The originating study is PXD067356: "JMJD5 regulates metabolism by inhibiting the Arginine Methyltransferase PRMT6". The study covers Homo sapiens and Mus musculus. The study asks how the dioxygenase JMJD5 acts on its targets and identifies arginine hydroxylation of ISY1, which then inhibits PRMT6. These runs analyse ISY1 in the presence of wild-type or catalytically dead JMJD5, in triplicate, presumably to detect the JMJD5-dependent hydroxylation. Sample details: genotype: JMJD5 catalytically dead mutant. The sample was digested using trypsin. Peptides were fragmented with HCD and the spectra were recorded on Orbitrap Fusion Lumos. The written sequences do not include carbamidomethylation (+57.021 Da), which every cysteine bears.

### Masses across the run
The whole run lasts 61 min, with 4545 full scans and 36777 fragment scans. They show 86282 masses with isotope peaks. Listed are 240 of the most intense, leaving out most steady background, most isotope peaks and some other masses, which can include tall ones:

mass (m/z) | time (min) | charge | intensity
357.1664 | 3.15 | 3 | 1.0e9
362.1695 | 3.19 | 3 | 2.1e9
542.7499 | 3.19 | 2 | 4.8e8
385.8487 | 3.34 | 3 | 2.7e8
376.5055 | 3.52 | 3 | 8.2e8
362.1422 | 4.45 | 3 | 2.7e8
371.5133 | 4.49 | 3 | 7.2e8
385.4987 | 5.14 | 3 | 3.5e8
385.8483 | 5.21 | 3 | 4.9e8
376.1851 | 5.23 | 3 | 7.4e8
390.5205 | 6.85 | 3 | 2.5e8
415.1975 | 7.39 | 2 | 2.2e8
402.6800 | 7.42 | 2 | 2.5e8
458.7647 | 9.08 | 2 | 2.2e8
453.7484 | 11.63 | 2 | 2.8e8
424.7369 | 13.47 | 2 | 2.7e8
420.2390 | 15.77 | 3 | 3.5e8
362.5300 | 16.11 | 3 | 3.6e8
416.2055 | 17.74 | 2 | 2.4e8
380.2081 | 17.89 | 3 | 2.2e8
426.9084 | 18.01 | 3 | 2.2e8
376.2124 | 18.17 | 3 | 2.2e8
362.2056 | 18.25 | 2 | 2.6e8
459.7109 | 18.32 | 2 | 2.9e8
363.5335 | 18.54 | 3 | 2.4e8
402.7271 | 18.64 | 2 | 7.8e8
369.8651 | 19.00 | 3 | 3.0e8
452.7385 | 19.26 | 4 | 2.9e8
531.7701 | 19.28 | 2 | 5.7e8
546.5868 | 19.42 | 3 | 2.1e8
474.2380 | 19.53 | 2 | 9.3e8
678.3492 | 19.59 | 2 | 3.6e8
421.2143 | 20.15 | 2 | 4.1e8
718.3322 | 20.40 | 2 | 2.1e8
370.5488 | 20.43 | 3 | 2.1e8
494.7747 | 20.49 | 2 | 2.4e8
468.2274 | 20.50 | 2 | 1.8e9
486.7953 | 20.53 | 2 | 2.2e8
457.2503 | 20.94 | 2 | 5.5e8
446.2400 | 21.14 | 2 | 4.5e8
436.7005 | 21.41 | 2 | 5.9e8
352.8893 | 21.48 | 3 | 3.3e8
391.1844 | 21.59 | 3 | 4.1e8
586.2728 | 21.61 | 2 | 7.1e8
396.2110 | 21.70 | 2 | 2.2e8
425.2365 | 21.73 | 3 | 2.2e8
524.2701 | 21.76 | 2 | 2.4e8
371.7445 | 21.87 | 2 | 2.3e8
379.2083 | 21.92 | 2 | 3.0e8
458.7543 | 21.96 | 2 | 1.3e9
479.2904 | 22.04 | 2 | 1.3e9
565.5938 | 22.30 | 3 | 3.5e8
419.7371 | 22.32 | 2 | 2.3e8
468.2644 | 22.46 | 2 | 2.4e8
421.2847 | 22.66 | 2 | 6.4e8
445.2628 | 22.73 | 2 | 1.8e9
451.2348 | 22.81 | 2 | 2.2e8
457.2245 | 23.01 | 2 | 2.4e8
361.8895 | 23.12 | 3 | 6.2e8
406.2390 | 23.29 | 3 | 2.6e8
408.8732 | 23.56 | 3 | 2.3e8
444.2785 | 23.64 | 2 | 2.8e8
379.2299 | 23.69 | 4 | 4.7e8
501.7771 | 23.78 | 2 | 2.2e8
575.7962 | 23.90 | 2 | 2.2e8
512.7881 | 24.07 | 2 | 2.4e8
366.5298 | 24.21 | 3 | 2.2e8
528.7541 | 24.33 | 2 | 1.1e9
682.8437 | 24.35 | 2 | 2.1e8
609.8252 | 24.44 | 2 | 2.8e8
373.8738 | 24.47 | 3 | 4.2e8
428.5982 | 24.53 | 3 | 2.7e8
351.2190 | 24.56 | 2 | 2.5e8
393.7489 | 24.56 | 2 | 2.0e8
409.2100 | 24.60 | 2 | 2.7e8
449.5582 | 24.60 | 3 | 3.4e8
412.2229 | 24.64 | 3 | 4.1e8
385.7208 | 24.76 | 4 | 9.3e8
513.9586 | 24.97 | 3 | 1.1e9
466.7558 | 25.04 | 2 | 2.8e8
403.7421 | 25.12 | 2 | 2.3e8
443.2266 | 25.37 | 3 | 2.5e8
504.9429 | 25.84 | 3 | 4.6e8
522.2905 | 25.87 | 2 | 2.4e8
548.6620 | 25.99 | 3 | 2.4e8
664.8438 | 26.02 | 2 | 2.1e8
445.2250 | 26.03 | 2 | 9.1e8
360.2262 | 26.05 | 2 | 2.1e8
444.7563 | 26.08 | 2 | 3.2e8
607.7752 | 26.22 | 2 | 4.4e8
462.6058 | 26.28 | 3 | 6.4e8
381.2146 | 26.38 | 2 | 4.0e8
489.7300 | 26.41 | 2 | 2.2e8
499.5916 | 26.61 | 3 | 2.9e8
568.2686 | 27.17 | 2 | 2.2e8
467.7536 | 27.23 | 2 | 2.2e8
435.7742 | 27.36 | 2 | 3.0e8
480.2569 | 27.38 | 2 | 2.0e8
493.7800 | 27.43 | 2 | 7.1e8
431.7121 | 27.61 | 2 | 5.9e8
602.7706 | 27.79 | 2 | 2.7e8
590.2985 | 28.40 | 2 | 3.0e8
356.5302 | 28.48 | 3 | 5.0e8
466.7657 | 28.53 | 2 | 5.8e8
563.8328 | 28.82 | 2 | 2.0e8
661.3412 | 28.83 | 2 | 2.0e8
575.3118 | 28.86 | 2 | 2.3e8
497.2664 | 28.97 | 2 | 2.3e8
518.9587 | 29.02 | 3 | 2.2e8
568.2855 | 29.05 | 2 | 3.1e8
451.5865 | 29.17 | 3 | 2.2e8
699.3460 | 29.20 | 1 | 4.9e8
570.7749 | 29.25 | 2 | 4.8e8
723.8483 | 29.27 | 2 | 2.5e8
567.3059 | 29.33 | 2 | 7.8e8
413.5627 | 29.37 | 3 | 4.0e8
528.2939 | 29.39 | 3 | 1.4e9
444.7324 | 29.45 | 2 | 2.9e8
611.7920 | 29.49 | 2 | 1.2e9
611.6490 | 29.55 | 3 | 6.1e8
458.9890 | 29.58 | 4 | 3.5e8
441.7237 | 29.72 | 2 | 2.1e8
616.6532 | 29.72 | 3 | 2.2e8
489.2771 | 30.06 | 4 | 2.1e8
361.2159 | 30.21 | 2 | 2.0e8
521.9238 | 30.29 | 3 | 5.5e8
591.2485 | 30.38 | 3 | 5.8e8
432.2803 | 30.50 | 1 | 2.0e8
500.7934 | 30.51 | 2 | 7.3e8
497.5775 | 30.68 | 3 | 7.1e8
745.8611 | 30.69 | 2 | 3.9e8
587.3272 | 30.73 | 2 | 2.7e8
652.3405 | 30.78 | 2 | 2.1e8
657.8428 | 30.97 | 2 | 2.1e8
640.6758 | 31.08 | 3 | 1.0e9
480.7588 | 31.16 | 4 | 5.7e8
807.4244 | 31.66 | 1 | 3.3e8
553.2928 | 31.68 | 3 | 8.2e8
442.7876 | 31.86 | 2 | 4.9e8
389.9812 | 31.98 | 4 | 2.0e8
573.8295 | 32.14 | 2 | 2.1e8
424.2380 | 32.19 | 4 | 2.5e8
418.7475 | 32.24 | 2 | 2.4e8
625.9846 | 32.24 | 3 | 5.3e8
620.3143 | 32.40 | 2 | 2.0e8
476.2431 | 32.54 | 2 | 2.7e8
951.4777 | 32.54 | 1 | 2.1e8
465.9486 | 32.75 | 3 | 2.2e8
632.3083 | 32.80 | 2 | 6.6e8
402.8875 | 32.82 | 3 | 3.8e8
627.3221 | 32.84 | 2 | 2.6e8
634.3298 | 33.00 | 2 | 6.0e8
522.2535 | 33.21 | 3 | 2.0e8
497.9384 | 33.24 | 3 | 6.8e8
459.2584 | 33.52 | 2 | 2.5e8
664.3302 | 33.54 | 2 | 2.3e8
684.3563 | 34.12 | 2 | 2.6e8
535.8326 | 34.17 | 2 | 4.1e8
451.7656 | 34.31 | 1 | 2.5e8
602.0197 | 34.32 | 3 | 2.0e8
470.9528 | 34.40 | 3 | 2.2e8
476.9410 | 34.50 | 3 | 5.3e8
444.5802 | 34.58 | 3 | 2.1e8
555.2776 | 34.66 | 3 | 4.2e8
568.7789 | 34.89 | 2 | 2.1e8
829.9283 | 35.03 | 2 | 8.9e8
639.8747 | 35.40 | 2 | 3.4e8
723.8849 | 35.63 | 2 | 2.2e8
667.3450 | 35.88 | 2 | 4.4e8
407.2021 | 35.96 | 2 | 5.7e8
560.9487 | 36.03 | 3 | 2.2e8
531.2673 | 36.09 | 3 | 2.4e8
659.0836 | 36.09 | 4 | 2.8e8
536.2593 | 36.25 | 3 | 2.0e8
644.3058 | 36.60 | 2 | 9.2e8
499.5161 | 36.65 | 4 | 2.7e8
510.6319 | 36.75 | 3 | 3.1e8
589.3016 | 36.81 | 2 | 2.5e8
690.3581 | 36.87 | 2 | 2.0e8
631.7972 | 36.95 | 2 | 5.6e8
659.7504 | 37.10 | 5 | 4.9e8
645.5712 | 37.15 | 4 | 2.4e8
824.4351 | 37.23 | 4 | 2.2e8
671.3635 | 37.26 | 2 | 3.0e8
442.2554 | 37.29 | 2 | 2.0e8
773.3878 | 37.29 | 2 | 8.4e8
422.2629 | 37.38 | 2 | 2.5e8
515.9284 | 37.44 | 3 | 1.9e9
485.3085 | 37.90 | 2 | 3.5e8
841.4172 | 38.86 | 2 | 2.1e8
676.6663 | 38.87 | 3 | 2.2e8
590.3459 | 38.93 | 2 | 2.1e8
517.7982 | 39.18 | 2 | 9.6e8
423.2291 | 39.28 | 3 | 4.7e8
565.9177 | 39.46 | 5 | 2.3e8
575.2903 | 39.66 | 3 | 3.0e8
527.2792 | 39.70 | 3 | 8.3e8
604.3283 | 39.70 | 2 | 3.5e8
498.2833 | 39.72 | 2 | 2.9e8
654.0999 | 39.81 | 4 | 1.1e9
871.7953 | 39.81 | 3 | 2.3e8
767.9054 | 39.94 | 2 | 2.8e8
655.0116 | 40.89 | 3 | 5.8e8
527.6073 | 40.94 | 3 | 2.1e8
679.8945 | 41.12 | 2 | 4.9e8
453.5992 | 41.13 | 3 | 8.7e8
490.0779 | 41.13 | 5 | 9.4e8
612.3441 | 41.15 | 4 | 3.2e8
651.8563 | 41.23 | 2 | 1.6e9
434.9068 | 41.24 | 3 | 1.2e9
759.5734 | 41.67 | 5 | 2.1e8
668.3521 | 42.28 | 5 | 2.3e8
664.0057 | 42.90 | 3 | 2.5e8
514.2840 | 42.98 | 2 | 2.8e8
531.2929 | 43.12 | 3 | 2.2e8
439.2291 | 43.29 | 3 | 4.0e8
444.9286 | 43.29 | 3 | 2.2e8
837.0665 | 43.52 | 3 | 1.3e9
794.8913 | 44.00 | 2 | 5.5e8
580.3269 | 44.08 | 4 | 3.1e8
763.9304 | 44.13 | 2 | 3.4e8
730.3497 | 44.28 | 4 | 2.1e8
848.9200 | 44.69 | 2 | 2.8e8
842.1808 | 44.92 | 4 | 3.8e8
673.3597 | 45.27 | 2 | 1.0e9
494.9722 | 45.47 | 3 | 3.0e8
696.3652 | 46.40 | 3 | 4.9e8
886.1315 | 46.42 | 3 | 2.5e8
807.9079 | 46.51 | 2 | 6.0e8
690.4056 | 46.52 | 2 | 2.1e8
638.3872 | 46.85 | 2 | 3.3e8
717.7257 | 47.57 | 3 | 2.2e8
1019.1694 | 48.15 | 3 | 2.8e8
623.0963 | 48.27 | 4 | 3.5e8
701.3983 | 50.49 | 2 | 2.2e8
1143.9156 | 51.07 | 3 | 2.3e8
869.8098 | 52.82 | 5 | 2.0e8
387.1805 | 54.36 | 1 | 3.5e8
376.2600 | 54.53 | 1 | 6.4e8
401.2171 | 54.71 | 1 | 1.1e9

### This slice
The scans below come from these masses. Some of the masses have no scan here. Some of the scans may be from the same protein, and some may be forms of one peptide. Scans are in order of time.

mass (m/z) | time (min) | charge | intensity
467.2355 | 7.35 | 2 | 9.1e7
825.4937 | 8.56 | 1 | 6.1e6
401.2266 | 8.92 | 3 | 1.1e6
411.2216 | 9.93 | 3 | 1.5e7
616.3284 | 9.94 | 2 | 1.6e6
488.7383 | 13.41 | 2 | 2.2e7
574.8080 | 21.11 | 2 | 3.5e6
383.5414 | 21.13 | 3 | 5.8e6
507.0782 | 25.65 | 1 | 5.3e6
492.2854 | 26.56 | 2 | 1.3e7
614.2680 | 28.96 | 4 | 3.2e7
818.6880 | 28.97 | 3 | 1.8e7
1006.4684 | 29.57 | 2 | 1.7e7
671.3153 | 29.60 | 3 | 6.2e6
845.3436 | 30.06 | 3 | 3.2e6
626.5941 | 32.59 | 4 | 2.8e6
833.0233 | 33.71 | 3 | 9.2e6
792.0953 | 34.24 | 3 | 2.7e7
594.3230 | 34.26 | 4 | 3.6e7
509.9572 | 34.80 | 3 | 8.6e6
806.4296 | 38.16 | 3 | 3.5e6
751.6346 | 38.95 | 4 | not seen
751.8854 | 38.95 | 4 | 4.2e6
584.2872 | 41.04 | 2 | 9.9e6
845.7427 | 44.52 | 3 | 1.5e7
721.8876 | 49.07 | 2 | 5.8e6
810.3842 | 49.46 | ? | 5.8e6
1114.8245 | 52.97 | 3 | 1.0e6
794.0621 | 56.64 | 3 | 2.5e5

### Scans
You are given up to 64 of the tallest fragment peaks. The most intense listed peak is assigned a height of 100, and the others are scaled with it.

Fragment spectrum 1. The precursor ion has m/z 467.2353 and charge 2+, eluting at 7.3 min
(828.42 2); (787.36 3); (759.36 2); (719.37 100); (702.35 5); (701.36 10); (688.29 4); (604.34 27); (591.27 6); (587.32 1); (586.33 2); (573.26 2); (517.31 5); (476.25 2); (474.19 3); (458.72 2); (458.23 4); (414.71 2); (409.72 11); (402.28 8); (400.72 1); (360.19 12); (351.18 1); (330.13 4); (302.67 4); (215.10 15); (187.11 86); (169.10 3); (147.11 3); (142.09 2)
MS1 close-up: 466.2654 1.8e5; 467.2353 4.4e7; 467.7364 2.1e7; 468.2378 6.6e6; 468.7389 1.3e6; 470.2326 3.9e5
Candidate: DVDSDRVK
How sure: 99%
Next best: nothing close
Assigned peaks:
719.37,y6
187.11,a2
604.34,y5
215.10,b2
360.19,y6++
409.72,y7++
701.36,y6-H2O
402.28,y3
702.35,y6-NH3
517.31,y4
302.67,y5++
330.13,b3
458.23,precursor-H2O++
688.29,b6
787.36,b7
147.11,y1
474.19,internal-DSDR
458.72,precursor-NH3++
586.33,y5-H2O
759.36,a7
400.72,y7-H2O++
587.32,y5-NH3
351.18,y6-H2O++

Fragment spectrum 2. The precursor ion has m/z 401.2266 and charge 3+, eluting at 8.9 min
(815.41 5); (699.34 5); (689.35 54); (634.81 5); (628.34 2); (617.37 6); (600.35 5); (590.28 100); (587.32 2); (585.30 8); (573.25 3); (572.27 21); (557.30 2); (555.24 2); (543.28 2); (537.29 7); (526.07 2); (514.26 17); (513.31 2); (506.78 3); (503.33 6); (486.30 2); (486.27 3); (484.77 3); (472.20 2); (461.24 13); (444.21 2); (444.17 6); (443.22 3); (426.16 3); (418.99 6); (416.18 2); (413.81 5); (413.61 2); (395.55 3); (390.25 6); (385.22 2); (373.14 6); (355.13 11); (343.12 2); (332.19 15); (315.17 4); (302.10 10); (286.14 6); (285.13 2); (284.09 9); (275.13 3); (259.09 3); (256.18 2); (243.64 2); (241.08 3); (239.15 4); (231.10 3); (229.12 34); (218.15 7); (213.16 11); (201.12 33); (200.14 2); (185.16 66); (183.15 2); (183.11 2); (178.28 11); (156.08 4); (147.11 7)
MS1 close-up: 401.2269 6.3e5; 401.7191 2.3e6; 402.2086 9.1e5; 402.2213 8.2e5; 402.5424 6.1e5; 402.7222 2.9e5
Candidate: VREEANIRSK
How sure: 90%
Next best: nothing close
Assigned peaks:
514.26,b4
585.30,b5
147.11,y1
617.37,y5
503.33,y4
390.25,y3
600.35,y5-NH3
699.34,b6
239.15,b2-NH3
486.27,a4
395.55,precursor-NH3+++
484.77,b8++
385.22,b3
256.18,b2
557.30,a5
543.28,y9-NH3++
486.30,y4-NH3

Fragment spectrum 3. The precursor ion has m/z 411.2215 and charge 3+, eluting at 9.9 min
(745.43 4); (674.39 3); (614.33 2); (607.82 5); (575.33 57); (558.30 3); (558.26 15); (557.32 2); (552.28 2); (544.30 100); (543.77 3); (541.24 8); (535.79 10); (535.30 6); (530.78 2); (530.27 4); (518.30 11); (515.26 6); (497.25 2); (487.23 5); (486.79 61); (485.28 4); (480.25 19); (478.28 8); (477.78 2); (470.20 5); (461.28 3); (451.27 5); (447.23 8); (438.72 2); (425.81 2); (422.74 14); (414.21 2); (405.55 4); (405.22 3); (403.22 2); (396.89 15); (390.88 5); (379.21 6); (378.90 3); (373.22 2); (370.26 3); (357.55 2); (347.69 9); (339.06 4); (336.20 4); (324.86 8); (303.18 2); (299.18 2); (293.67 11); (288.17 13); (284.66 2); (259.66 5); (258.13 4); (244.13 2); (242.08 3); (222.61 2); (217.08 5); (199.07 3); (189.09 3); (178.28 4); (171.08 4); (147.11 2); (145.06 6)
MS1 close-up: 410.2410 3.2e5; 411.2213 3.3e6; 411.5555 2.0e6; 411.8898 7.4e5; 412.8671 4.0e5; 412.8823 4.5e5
Candidate: [Carbamyl]-TDARAVGGARSK
How sure: 90%
Next best: nothing close
Assigned peaks:
544.30,y11++
486.79,y10++
575.33,y6
558.26,b5
288.17,y6++
518.30,y5
535.79,y11-NH3++
324.86,y10+++
541.24,b5-NH3
478.28,y10-NH3++
535.30,y11-H2O++
145.06,b1
451.27,y9++
470.20,b4-NH3
259.66,y5++
487.23,b4
405.55,precursor-NH3+++
745.43,y8
530.27,a5
674.39,y7
405.22,precursor-H2O+++
242.08,b2-H2O
558.30,y6-NH3
461.28,y4
477.78,y10-H2O++
299.18,internal-ARA
147.11,y1
557.32,y6-H2O
373.22,y8++
414.21,internal-DARA

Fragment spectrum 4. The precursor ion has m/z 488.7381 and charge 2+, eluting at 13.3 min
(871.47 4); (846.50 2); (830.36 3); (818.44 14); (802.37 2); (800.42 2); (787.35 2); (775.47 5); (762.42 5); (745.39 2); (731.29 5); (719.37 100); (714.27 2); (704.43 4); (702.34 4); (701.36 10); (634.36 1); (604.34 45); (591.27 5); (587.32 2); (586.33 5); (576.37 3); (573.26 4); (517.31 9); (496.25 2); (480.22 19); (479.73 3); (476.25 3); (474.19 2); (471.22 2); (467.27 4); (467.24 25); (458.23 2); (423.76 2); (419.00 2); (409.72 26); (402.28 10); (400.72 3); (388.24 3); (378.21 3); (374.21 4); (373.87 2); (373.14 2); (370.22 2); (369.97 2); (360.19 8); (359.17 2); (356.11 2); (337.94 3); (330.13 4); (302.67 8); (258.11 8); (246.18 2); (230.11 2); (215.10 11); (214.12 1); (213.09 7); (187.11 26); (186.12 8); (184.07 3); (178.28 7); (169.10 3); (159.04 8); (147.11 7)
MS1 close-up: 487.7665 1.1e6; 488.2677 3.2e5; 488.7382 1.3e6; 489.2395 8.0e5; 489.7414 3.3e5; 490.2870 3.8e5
Relative to scan 1, this peptide measures about 43.01 Da heavier. Shared peaks include that scan's y1, y3, y4, y5, y5++, y6, y6++ and y7++. Moved by the same mass: that scan's b2 to 258.11, b3 to 373.14, b6 to 731.29, b7 to 830.36.
Candidate: [Carbamyl]-DVDSDRVK
How sure: 85%
Next best: nothing close
Assigned peaks:
719.37,y6
604.34,y5
187.11,internal-VD-CO
409.72,y7++
480.22,precursor-NH3++
818.44,y7
215.10,internal-VD
402.28,y3
701.36,y6-H2O
517.31,y4
258.11,b2
302.67,y5++
360.19,y6++
159.04,b1
147.11,y1
586.33,y5-H2O
731.29,b6
702.34,y6-NH3
830.36,b7
400.72,y7-H2O++
479.73,precursor-H2O++
373.14,b3
800.42,y7-H2O
230.11,a2
587.32,y5-NH3
714.27,b6-NH3
802.37,a7
474.19,internal-DSDR
246.18,y2
359.17,internal-SDR

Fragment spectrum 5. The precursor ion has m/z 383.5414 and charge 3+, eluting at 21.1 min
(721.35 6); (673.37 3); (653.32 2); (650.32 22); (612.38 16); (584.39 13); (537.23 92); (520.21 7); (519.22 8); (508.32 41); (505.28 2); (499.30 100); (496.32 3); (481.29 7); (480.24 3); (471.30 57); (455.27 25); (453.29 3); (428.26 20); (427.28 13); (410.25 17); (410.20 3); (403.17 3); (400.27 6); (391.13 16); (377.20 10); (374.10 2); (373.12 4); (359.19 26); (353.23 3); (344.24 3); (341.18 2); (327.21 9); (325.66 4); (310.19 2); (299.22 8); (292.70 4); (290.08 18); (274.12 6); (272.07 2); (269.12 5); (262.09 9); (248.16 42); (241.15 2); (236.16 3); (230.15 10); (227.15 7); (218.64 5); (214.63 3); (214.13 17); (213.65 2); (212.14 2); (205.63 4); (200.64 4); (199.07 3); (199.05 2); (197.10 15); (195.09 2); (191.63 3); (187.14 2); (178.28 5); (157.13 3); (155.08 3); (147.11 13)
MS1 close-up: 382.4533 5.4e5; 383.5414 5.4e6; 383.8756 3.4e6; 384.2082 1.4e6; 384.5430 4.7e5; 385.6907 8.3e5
Candidate: GRITALCETK
How sure: 99%
Next best: nothing close
Assigned peaks:
499.30,b5
537.23,y4
471.30,a5
248.16,y2
359.19,y3-H2O
650.32,y5
428.26,b4
290.08,internal-CE
410.25,b4-H2O
214.13,b2
612.38,b6
391.13,internal-CET
197.10,b2-NH3
147.11,y1
584.39,a6
230.15,y2-H2O
377.20,y3
327.21,b3
262.09,internal-CE-CO
519.22,y4-H2O
299.22,a3
481.29,b5-H2O
520.21,y4-NH3
400.27,a4
721.35,y6
274.12,internal-LC
269.12,y4++
325.66,y5++
205.63,b4-H2O++
373.12,internal-CET-H2O
214.63,b4++
403.17,internal-LCE
241.15,b5-H2O++
272.07,internal-CE-H2O
310.19,b3-NH3

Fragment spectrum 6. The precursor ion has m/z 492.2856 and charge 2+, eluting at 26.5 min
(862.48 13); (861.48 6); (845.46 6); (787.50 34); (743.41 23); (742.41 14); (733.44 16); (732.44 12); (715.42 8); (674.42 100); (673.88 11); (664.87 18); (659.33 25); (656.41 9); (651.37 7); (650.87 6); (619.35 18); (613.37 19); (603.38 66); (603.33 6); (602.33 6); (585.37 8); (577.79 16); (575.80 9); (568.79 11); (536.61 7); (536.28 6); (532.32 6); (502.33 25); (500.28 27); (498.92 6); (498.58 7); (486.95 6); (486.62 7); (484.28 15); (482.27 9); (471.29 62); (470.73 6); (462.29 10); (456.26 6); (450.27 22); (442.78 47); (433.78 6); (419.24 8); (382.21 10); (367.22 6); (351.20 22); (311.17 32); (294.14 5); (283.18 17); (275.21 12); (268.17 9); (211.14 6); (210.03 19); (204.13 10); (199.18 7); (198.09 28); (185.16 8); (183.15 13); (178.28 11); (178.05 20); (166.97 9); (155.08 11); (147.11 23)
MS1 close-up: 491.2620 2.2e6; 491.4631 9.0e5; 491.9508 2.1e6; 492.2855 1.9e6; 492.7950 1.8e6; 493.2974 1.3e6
Candidate: KTAAQLHSK
How sure: 80%
Next best: nothing close
Assigned peaks:
500.28,b5
147.11,y1
613.37,b6
283.18,b3-H2O
484.28,y4
482.27,b5-H2O
585.37,a6
Probable second peptide in the scan: ERLTIELSRTQK (3+), giving y4 532.32, y5 619.35, y6 732.44, b6 742.41, y7 861.48

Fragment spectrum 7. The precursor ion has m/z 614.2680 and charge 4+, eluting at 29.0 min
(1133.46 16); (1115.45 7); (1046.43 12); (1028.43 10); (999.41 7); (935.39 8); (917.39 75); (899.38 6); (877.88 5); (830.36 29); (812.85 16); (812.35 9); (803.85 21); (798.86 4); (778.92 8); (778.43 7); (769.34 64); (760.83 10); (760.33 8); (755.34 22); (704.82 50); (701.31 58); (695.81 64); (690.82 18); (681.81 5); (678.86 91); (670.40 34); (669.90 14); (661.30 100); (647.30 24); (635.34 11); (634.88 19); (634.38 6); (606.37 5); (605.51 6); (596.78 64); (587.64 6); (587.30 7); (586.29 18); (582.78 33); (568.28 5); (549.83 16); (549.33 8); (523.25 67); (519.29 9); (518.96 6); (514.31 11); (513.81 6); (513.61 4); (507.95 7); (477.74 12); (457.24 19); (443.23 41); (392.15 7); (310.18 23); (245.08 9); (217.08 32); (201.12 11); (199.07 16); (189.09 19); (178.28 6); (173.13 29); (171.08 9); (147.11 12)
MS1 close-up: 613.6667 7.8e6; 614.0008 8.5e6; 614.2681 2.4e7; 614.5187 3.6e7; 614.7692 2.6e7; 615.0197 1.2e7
Candidate: LRTNREDCFESESEDEFYK
How sure: 99%
Next best: nothing close
Assigned peaks:
661.30,b10++
917.39,y7
523.25,b8++
769.34,b12++
695.81,b11-H2O++
596.78,b9++
701.31,y5
704.82,b11++
443.23,b7++
217.08,internal-ES
830.36,y6
310.18,y2
803.85,b13-H2O++
189.09,internal-ES-CO
457.24,y3
586.29,y4
199.07,internal-ES-H2O
812.85,b13++
1133.46,y9
147.11,y1
1046.43,y8
760.83,b12-H2O++ M+1
1028.43,y8-H2O
245.08,internal-ED
812.35,y6-H2O
760.33,b12-H2O++
392.15,internal-DEF
1115.45,y9-H2O
999.41,b16++
899.38,y7-H2O
568.28,y4-H2O

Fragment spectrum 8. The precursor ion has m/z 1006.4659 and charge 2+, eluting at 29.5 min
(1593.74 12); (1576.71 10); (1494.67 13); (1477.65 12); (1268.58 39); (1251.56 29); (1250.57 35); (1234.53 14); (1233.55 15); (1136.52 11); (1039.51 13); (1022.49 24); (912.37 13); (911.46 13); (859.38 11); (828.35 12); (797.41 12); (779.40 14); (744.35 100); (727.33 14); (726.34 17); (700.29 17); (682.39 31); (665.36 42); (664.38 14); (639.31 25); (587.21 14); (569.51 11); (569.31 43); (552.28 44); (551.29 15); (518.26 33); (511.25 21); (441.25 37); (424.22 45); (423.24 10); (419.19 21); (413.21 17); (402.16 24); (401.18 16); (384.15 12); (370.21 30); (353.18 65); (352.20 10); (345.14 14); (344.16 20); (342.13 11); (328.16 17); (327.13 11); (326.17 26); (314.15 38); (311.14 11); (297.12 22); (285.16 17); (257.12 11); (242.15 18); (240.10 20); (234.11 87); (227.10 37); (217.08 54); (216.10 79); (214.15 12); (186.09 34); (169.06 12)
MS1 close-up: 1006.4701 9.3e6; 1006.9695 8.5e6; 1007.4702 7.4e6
Candidate: QLQAQIDNQNDPEVGQQS
How sure: 99%
Next best: nothing close
Assigned peaks:
744.35,y7
234.11,y2
216.10,y2-H2O
353.18,b3-NH3
217.08,y2-NH3
424.22,b4-NH3
552.28,b5-NH3
569.31,b5
665.36,b6-NH3
1268.58,b11
314.15,internal-GQQ
441.25,b4
227.10,internal-PE
1250.57,b11-H2O
186.09,internal-GQ
518.26,y5
682.39,b6
370.21,b3
1251.56,b11-NH3
326.17,internal-PEV
639.31,internal-PEVGQQ
1022.49,b9-NH3
402.16,y4-NH3
419.19,y4
511.25,internal-PEVGQ
344.16,y3-H2O
242.15,b2
285.16,internal-VGQ
328.16,internal-QAQ
726.34,y7-H2O
413.21,internal-VGQQ
401.18,y4-H2O
551.29,b5-H2O
727.33,y7-NH3
664.38,b6-H2O
779.40,b7-H2O
345.14,y3-NH3
1494.67,b13
1039.51,b9
911.46,b8
214.15,a2
797.41,b7
1477.65,b13-NH3
1593.74,b14
327.13,internal-NDP
859.38,y8
1136.52,b10-NH3
342.13,internal-DPE
257.12,internal-QQ
423.24,b4-H2O
352.20,b3-H2O
1576.71,b14-NH3

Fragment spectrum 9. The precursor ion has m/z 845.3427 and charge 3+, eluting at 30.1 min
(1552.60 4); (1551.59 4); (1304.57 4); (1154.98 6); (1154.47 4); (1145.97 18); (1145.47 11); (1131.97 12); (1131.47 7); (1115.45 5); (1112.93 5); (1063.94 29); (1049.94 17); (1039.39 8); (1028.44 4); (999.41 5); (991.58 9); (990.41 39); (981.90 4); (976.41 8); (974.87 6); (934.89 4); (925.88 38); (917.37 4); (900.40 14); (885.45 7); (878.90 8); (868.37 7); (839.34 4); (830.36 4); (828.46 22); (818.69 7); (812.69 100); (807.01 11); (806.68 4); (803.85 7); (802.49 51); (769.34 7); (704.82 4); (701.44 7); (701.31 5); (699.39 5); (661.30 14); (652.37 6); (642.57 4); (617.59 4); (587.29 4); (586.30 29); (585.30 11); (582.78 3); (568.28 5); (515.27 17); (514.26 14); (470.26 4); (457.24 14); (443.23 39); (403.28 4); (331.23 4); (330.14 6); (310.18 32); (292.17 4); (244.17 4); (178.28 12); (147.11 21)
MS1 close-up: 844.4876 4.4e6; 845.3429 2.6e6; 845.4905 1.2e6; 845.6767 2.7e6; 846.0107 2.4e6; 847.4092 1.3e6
Against scan 7, this peptide measures about 79.96 Da heavier. Shared peaks include that scan's b10++, b11++, b12++, y1, y2, y3, y5 and y6. Shifted by that mass, divided by the ion's charge: scan 7's b16++ to 1039.39.
Candidate: LRTNREDCFESES[Phospho]EDEFYK
How sure: 98%
Next best: nothing close
Assigned peaks:
812.69,precursor-H3PO4+++
443.23,b7++
990.41,b16-H3PO4++
925.88,b15-H3PO4++
310.18,y2
1063.94,b17-H3PO4++
147.11,y1
1145.97,b18-H3PO4++ M+1
457.24,y3
661.30,b10++
1145.47,b18-H3PO4++
1039.39,b16++
868.37,b14-H3PO4++
885.45,b7
769.34,b12++
803.85,b13-H3PO4++
974.87,b15++
1115.45,y9-H3PO4
568.28,y4-H2O
701.31,y5
1112.93,b17++
839.34,precursor-H2O+++
292.17,y2-H2O
1552.60,y12-H3PO4 M+1
1551.59,y12-H3PO4
704.82,b11++
1304.57,b10-NH3
830.36,y6

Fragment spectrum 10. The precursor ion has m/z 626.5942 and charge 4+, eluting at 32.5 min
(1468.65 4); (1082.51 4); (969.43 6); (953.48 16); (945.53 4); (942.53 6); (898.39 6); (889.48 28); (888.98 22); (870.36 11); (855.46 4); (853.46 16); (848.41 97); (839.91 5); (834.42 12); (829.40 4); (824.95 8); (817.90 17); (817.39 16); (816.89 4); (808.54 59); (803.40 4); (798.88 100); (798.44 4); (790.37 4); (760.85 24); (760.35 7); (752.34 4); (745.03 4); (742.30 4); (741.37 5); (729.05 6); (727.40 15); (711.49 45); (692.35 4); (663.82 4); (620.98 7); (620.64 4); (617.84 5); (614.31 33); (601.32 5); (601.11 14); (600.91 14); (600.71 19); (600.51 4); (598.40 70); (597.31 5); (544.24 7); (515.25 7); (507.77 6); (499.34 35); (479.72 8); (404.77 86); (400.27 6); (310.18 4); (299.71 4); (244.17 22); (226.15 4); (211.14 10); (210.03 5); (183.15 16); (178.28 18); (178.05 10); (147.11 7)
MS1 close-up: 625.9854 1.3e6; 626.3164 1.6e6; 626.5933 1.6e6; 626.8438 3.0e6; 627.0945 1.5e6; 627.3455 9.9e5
Candidate: KAGEEVIAGPEREN[Deamidated]DVPLVVRPK
How sure: 90%
Next best: nothing close
Assigned peaks:
798.88,b15++
848.41,b16++
404.77,y7++
598.40,y5
808.54,y7
711.49,y6
499.34,y4
614.31,b6
889.48,y16++ M+1
888.98,y16++
244.17,y2
183.15,internal-PL-CO
853.46,y15++
953.48,b18++
727.40,b7
211.14,internal-PL
824.95,y14++
147.11,y1
515.25,b5
400.27,y3
741.37,b14++
839.91,b16-NH3++
226.15,y2-H2O
798.44,b8
945.53,y17++
855.46,b9
790.37,b15-NH3++
742.30,internal-PEREN[Deamidated]D
299.71,y5++

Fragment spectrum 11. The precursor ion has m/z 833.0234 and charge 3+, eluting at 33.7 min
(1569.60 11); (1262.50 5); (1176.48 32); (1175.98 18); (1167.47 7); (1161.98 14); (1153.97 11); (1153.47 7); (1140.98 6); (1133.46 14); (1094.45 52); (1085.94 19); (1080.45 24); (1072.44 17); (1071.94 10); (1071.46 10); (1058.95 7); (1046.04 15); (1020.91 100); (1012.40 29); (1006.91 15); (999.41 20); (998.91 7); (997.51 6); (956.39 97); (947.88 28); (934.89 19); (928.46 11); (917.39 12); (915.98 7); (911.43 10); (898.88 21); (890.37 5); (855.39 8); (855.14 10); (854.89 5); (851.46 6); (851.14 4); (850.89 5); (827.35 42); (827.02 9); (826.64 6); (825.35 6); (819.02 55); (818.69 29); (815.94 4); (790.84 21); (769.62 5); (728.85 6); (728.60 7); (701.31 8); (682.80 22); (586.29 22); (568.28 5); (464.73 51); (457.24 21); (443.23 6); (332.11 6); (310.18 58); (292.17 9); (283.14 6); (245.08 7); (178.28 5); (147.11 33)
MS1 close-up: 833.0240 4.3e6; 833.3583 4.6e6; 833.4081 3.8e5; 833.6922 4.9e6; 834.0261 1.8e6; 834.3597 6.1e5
Candidate: [Carbamyl]-LRTNREDCFESESEDEFYK
How sure: 30%
Next best: nothing close
Assigned peaks:
1020.91,b16++
956.39,b15++
310.18,y2
1094.45,b17++
464.73,b7++
827.35,precursor-NH3+++
147.11,y1
1176.48,b18++ M+1
1012.40,b16-NH3++
947.88,b15-NH3++
682.80,b10++
586.29,y4
790.84,b12++
457.24,y3
898.88,b14++
1085.94,b17-NH3++
1175.98,b18++
1133.46,y9
1161.98,y18-H2O++
917.39,y7
1569.60,y12
928.46,b7
1071.46,b8-NH3
911.43,b7-NH3
827.02,precursor-H2O+++
292.17,y2-H2O
701.31,y5
1167.47,b18-NH3++
245.08,internal-ED
332.11,internal-SED
825.35,b13-H2O++
1262.50,y10
890.37,b14-NH3++
568.28,y4-H2O

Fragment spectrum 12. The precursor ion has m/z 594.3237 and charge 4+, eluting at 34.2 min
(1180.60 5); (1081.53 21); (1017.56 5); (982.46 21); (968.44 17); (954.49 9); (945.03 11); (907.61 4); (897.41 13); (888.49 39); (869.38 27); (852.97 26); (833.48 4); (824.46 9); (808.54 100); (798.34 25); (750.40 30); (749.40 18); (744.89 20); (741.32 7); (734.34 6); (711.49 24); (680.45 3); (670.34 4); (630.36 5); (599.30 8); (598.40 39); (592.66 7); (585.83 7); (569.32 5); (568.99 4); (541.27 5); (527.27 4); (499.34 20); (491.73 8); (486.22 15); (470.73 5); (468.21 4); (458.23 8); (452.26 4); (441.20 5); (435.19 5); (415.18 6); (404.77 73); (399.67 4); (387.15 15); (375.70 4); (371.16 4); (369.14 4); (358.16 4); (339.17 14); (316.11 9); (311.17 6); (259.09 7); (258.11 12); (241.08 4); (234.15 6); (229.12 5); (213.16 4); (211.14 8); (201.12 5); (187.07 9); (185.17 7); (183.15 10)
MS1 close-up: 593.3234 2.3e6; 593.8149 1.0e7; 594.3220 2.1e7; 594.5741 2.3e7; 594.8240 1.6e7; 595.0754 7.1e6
Compared with scan 10, the neutral mass is about 129.08 Da lighter. The peaks in common include scan 10's y4, y5, y6, y7 and y7++. Shifted by that mass, divided by the ion's charge: scan 10's b15++ to 734.34 (b14++ here), y16++ to 824.46 (y14++ here).
Candidate: AGEEVIAGPERENDVPLVVRPK
How sure: 99%
Next best: nothing close
Assigned peaks:
808.54,y7
404.77,y7++
598.40,y5
888.49,y16++
852.97,y15++
711.49,y6
499.34,y4
387.15,b4
486.22,b5
258.11,b3
945.03,y17++
183.15,internal-PL-CO
824.46,y14++
316.11,internal-GEE
187.07,internal-GE
599.30,b6
211.14,internal-PL
458.23,a5
259.09,internal-EE
185.17,internal-VI-CO
741.32,internal-PEREND
592.66,y16+++
734.34,b14++
415.18,internal-GEEV
229.12,internal-EV
630.36,y17+++
569.32,y15+++ M+1
201.12,internal-EV-CO
670.34,b7
358.16,internal-EEV
568.99,y15+++
907.61,y8
369.14,b4-H2O
468.21,b5-H2O
241.08,internal-EE-H2O
213.16,internal-VI

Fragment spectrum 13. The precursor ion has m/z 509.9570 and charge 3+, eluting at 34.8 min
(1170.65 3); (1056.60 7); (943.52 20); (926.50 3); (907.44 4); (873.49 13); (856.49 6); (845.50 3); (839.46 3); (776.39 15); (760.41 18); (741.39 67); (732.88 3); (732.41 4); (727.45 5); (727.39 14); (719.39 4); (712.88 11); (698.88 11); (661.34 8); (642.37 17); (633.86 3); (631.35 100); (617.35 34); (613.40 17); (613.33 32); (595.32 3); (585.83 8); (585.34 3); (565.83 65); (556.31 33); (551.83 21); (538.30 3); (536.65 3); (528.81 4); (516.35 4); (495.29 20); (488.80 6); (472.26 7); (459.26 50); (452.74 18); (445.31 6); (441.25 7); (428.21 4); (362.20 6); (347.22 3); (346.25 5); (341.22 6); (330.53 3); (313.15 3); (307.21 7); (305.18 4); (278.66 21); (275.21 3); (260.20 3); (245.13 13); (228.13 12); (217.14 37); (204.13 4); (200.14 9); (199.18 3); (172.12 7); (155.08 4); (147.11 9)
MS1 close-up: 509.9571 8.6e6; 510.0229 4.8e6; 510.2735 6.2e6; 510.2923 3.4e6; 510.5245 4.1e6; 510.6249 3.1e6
Candidate: MLLNLSENPAVAKK
How sure: 99%
Next best: nothing close
Assigned peaks:
217.14,a2
943.52,y9
642.37,y12++
613.40,y6
245.13,b2
147.11,y1
585.83,y11++
307.21,y6++
472.26,b4
1056.60,y10
856.49,y8
445.31,y4
341.22,internal-LLN
727.45,y7
346.25,y3
528.81,y10++
516.35,y5
633.86,y12-NH3++
585.34,b5
1170.65,y11
926.50,y9-NH3
839.46,y8-NH3
275.21,y2

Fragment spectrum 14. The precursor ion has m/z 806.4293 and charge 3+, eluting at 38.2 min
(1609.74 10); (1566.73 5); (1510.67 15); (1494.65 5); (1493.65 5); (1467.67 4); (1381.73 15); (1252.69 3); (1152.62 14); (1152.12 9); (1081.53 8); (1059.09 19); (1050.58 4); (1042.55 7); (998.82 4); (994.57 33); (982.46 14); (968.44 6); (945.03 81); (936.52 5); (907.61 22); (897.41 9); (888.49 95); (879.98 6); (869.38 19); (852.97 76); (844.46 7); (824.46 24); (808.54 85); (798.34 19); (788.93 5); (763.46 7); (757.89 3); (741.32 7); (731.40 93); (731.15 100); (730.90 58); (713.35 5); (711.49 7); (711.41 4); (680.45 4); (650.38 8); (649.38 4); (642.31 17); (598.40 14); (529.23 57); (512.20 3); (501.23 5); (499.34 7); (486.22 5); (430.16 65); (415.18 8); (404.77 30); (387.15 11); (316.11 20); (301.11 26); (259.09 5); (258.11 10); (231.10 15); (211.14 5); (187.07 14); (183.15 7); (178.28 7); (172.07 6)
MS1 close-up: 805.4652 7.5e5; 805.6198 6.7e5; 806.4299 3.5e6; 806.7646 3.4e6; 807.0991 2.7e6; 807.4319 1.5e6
Relative to scan 12, this peptide measures about 43.00 Da heavier. Recurring here: scan 12's y6, y7, y7++, y8, y14++, y15++, y16++ and y17++. Shifted by that mass: that scan's b3 to 301.11, b4 to 430.16, b5 to 529.23, b6 to 642.31, b7 to 713.35.
Candidate: [Carbamyl]-AGEEVIAGPERENDVPLVVRPK
How sure: 85%
Next best: nothing close
Assigned peaks:
888.49,y16++
808.54,y7
945.03,y17++
852.97,y15++
430.16,b4
529.23,b5
994.57,y18++
404.77,y7++
301.11,b3
824.46,y14++
907.61,y8
316.11,internal-GEE
1059.09,y19++
642.31,b6
1510.67,b14
231.10,internal-EE-CO
187.07,internal-GE
1152.62,y21++ M+1
598.40,y5
1609.74,b15
1152.12,y21++
415.18,internal-GEEV
183.15,internal-PL-CO
711.49,y6
741.32,internal-PEREND
499.34,y4
844.46,y15-NH3++
172.07,b2
879.98,y16-NH3++
259.09,internal-EE
501.23,a5
211.14,internal-PL
1494.65,b14-NH3 M+1
1493.65,b14-NH3
936.52,y17-NH3++
713.35,b7
1050.58,y19-NH3++
711.41,y12++

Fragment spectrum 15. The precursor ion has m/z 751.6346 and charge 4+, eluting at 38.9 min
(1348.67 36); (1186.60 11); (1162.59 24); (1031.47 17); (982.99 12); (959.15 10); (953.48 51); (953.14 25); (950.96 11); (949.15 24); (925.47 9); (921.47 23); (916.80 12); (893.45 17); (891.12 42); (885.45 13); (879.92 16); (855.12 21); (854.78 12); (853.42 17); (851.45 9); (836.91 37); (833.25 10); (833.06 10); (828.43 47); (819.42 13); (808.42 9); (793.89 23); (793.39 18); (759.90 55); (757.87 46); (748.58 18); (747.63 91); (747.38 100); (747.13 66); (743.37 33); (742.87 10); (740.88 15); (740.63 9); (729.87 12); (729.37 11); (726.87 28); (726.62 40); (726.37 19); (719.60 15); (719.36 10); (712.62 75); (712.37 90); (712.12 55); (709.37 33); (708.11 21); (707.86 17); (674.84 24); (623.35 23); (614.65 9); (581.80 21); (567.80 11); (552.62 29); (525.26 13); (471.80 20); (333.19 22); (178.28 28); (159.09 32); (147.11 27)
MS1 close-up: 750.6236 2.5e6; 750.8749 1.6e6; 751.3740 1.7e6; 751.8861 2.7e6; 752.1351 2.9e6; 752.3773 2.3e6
Candidate: TGPGEHLRNSLWHTGDTSDQVRLLWK
How sure: 99%
Next best: nothing close
Assigned peaks:
747.38,precursor-NH3++++
747.63,precursor-NH3++++ M+1
712.37,y24++++ M+1
712.62,y24++++ M+2
747.13,precursor-H2O++++
712.12,y24++++
759.90,y13++
953.48,b25+++ M+1
828.43,y14++
891.12,b24+++
726.62,y25++++ M+1
1348.67,b12
743.37,b13++
709.37,y12++
159.09,immonium W
552.62,y14+++
726.87,y25++++ M+2
147.11,y1
953.14,b25+++
674.84,b12++
1162.59,b11
949.15,y24+++
921.47,y15++
623.35,y10++
793.89,b14++
333.19,y2
581.80,b11++
855.12,y21+++ M+1
471.80,y7++
726.37,y25++++
1031.47,b19++
853.42,b23+++
879.92,b16++
525.26,b10++
819.42,y14-H2O++
854.78,y21+++
916.80,y23+++
614.65,y15+++

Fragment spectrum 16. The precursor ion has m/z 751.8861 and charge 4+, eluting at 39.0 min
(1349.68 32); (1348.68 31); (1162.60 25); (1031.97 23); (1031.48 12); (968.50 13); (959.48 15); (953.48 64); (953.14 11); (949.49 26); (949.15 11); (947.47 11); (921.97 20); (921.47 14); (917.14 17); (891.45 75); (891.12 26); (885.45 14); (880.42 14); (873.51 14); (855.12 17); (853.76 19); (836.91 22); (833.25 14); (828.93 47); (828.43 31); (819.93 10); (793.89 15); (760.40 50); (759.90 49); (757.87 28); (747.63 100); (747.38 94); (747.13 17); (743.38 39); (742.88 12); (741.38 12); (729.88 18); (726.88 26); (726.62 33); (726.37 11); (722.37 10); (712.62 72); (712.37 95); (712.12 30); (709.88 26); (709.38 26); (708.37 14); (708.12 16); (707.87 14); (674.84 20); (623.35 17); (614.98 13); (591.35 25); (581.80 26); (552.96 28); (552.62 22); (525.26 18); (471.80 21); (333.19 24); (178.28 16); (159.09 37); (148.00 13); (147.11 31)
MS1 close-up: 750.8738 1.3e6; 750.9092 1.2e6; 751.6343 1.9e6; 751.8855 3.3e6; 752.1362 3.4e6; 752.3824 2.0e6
Candidate: TGPGEHLRNSLWHTGDTSDQVRLLWK as its M+1 isotope
How sure: 90%
Next best: nothing close
Assigned peaks:
747.63,precursor-NH3++++ M+1
712.37,y24++++ M+1
747.38,precursor-NH3++++
891.45,b24+++ M+1
712.62,y24++++ M+2
953.48,b25+++ M+1
760.40,y13++ M+1
759.90,y13++
828.93,y14++ M+1
743.38,b13++
159.09,immonium W
726.62,y25++++ M+1
1349.68,b12 M+1
1348.68,b12
147.11,y1
828.43,y14++
712.12,y24++++
552.96,y14+++ M+1
949.49,y24+++ M+1
709.88,y12++ M+1
709.38,y12++
726.88,y25++++ M+2
891.12,b24+++
581.80,b11++
1162.60,b11
333.19,y2
1031.97,b19++ M+1
552.62,y14+++
471.80,y7++
674.84,b12++
921.97,y15++ M+1
525.26,b10++
747.13,precursor-H2O++++
623.35,y10++
793.89,b14++
921.47,y15++
1031.48,b19++
726.37,y25++++
953.14,b25+++
949.15,y24+++

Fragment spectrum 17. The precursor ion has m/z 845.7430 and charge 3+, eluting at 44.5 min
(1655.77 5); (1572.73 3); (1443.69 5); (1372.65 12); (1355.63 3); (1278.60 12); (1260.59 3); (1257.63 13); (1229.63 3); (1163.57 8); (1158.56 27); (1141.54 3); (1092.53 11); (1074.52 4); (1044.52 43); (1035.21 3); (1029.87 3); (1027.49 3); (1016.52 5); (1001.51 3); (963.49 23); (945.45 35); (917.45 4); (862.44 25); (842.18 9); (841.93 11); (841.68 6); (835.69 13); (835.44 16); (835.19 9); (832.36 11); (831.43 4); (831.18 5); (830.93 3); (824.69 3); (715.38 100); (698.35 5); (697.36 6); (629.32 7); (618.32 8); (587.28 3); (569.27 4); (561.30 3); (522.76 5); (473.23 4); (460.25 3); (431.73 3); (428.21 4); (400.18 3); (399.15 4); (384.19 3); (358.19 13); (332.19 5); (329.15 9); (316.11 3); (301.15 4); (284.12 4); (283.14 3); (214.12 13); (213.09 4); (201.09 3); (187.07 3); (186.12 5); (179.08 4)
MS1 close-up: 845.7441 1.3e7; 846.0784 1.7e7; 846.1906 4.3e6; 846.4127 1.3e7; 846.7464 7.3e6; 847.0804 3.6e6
Candidate: [Carbamyl]-GLSMDRELVNVDAETFPGTQGQK
How sure: 80%
Next best: nothing close
Assigned peaks:
715.38,y7
1044.52,b9
945.45,b8
1158.56,b10
862.44,y8
963.49,y9
1257.63,b11
214.12,b2
358.19,y7++
1372.65,b12
1278.60,y12
832.36,b7
1092.53,y10
329.15,internal-NVD
1163.57,y11
618.32,y6
629.32,b11++
697.36,y7-H2O
186.12,a2
332.19,y3
522.76,b9++
1016.52,a9
1443.69,b13
698.35,y7-NH3
1655.77,b15-H2O
569.27,internal-PGTQGQ
917.45,a8
473.23,b8++
428.21,internal-VNVD
301.15,b3
1074.52,y10-H2O
561.30,y5
1027.49,b9-NH3
1229.63,a11
1355.63,b12-NH3
431.73,y8++
460.25,y4
384.19,internal-PGTQ
1141.54,b10-NH3
283.14,b3-H2O
1260.59,y12-H2O
400.18,internal-NVDA
201.09,internal-AE
187.07,internal-DA
1572.73,b14
316.11,internal-DAE

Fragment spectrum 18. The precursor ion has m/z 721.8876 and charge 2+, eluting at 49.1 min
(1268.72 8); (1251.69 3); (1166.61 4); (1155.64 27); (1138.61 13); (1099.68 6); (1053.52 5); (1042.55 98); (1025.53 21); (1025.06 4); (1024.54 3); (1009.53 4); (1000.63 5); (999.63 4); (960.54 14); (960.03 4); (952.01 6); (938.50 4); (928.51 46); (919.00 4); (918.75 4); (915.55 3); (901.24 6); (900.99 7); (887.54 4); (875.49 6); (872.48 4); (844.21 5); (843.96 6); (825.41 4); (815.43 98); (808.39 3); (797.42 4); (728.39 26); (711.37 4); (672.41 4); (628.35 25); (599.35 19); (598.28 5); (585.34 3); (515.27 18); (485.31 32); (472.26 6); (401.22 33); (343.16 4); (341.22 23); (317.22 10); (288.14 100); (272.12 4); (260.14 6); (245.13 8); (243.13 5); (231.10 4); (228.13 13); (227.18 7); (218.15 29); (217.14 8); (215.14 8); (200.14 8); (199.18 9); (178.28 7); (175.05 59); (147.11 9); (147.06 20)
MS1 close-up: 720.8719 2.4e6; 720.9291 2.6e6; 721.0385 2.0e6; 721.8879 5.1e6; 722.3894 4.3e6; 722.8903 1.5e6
Candidate: [Carbamyl]-MLLNLSENPAVAK
How sure: 90%
Next best: nothing close
Assigned peaks:
288.14,b2
815.43,y8
1042.55,y10
175.05,b1
928.51,y9
401.22,b3
485.31,y5
218.15,y2
1155.64,y11
728.39,y7
628.35,b5
341.22,internal-LLN
1025.53,y10-NH3
147.06,a1
599.35,y6
515.27,b4
228.13,internal-LN
1138.61,y11-NH3
317.22,y3
147.11,y1
199.18,internal-LL-CO
200.14,y2-H2O
1268.72,y12
227.18,internal-LL
260.14,a2
711.37,y7-NH3
797.42,y8-H2O
1251.69,y12-NH3
1024.54,y10-H2O

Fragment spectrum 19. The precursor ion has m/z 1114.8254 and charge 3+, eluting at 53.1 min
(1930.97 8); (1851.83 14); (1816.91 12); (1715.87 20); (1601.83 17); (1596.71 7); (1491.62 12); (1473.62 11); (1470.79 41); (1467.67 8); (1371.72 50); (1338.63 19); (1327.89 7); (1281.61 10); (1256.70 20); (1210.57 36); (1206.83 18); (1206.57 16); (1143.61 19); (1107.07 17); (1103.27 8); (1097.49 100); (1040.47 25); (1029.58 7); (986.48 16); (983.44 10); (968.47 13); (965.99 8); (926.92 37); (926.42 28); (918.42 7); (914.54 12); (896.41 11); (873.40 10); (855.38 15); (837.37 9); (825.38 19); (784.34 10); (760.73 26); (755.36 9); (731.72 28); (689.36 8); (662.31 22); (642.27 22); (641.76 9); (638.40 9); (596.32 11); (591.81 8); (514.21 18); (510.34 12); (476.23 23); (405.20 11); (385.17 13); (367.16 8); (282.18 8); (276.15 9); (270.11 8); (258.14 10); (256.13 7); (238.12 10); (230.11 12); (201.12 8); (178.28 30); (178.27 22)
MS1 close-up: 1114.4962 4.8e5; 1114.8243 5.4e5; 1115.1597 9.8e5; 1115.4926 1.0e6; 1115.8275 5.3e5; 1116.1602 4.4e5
Candidate: EASLEGGASAICESEPGTEEGAIGGSAYWAEEK
How sure: 99%
Next best: nothing close
Assigned peaks:
1097.49,y10
926.92,y18++ M+1
1210.57,y11
926.42,y18++
1040.47,y9
476.23,y4
662.31,y5
825.38,y6
1338.63,y13
514.21,internal-PGTEE
986.48,b11
855.38,b10-H2O
1851.83,y18
968.47,b11-H2O
385.17,internal-EPGT
1491.62,b15
230.11,internal-ASA
405.20,y3
1473.62,b15-H2O
896.41,y7
873.40,b10
258.14,y2-H2O
784.34,b9-H2O
1281.61,y12
238.12,internal-PGT-H2O
983.44,y8
276.15,y2
1467.67,y14
201.12,internal-SL
270.11,b3-H2O
1596.71,y15
256.13,internal-PGT

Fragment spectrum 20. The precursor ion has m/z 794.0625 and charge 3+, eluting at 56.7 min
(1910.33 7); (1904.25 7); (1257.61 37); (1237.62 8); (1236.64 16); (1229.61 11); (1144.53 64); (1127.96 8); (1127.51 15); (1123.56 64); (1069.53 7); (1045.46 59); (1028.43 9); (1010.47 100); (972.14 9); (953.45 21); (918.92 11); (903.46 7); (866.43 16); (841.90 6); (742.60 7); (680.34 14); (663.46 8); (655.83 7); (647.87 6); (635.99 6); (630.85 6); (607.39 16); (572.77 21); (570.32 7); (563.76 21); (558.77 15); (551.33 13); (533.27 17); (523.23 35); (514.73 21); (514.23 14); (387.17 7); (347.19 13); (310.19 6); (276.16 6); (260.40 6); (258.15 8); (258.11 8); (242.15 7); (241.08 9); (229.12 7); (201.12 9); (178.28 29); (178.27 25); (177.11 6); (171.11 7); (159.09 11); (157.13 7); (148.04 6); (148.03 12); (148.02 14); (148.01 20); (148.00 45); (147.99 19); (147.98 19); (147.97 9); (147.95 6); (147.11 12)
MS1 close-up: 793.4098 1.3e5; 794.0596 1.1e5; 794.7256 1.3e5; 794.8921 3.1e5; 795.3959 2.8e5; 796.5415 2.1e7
Candidate: QEPRFEEEVIIGSWFWAEK
How sure: 90%
Next best: nothing close
Assigned peaks:
1010.47,y8
1123.56,y9
1144.53,b9
1045.46,b8
1257.61,b10
523.23,b8++
563.76,b9-H2O++
572.77,b9++
953.45,y7
533.27,y4
1236.64,y10
1127.51,b9-NH3
680.34,y5
514.23,b8-H2O++
347.19,y3
147.11,y1
1229.61,a10
159.09,immonium W
1028.43,b8-NH3
201.12,internal-EV-CO
241.08,b2-NH3
258.15,y2-H2O
258.11,b2
171.11,internal-IG
229.12,internal-EV
387.17,internal-WAE
276.16,y2

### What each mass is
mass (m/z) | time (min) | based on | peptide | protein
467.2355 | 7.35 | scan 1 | DVDSDRVK | GPRASP2
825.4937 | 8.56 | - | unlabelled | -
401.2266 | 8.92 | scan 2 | VREEANIRSK | GPRASP2
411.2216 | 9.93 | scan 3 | [Carbamyl]-TDARAVGGARSK | GPRASP2
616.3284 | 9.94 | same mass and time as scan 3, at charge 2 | [Carbamyl]-TDARAVGGARSK | GPRASP2
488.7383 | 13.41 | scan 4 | [Carbamyl]-DVDSDRVK | GPRASP2
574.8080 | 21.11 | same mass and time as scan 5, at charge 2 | GRITALCETK | ATG2A
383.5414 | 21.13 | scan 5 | GRITALCETK | ATG2A
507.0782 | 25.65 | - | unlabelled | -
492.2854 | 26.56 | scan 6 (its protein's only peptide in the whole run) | KTAAQLHSK (uncertain) | Cdk13, if the peptide is right (rests on one peptide)
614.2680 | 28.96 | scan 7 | LRTNREDCFESESEDEFYK | GPRASP2
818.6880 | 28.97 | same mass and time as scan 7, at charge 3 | LRTNREDCFESESEDEFYK | GPRASP2
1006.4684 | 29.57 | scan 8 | QLQAQIDNQNDPEVGQQS | GPRASP2
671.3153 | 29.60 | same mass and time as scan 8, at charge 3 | QLQAQIDNQNDPEVGQQS | GPRASP2
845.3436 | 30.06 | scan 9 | LRTNREDCFESES[Phospho]EDEFYK | GPRASP2
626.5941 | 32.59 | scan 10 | KAGEEVIAGPEREN[Deamidated]DVPLVVRPK | GPRASP2
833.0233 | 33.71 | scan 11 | [Carbamyl]-LRTNREDCFESESEDEFYK (only a guess) | GPRASP2, if the peptide is right
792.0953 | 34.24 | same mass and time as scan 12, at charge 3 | AGEEVIAGPERENDVPLVVRPK | GPRASP2
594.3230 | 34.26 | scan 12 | AGEEVIAGPERENDVPLVVRPK | GPRASP2
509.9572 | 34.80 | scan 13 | MLLNLSENPAVAKK | GPRASP2
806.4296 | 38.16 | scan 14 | [Carbamyl]-AGEEVIAGPERENDVPLVVRPK | GPRASP2
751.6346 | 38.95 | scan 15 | TGPGEHLRNSLWHTGDTSDQVRLLWK | THBS4
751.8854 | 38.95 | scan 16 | TGPGEHLRNSLWHTGDTSDQVRLLWK as its M+1 isotope | THBS4
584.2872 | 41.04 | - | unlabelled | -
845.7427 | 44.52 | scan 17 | [Carbamyl]-GLSMDRELVNVDAETFPGTQGQK (uncertain) | GPRASP2, if the peptide is right
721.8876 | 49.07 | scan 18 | [Carbamyl]-MLLNLSENPAVAK | GPRASP2
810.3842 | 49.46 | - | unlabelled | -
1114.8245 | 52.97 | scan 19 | EASLEGGASAICESEPGTEEGAIGGSAYWAEEK | GPRASP2
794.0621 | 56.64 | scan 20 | QEPRFEEEVIIGSWFWAEK | GPRASP2

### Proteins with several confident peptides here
- Scans 1, 2, 3, 4, 7, 8, 9, 10, 12, 13, 14, 18, 19 and 20: 11 peptides of G-protein coupled receptor-associated sorting protein 2 (GPRASP2, Q96D09). These scans cover residues 17-39, 100-111, 308-336, 369-428, 741-754 and 821-838 of its 838 residues. Scans 11 and 17 may belong here too.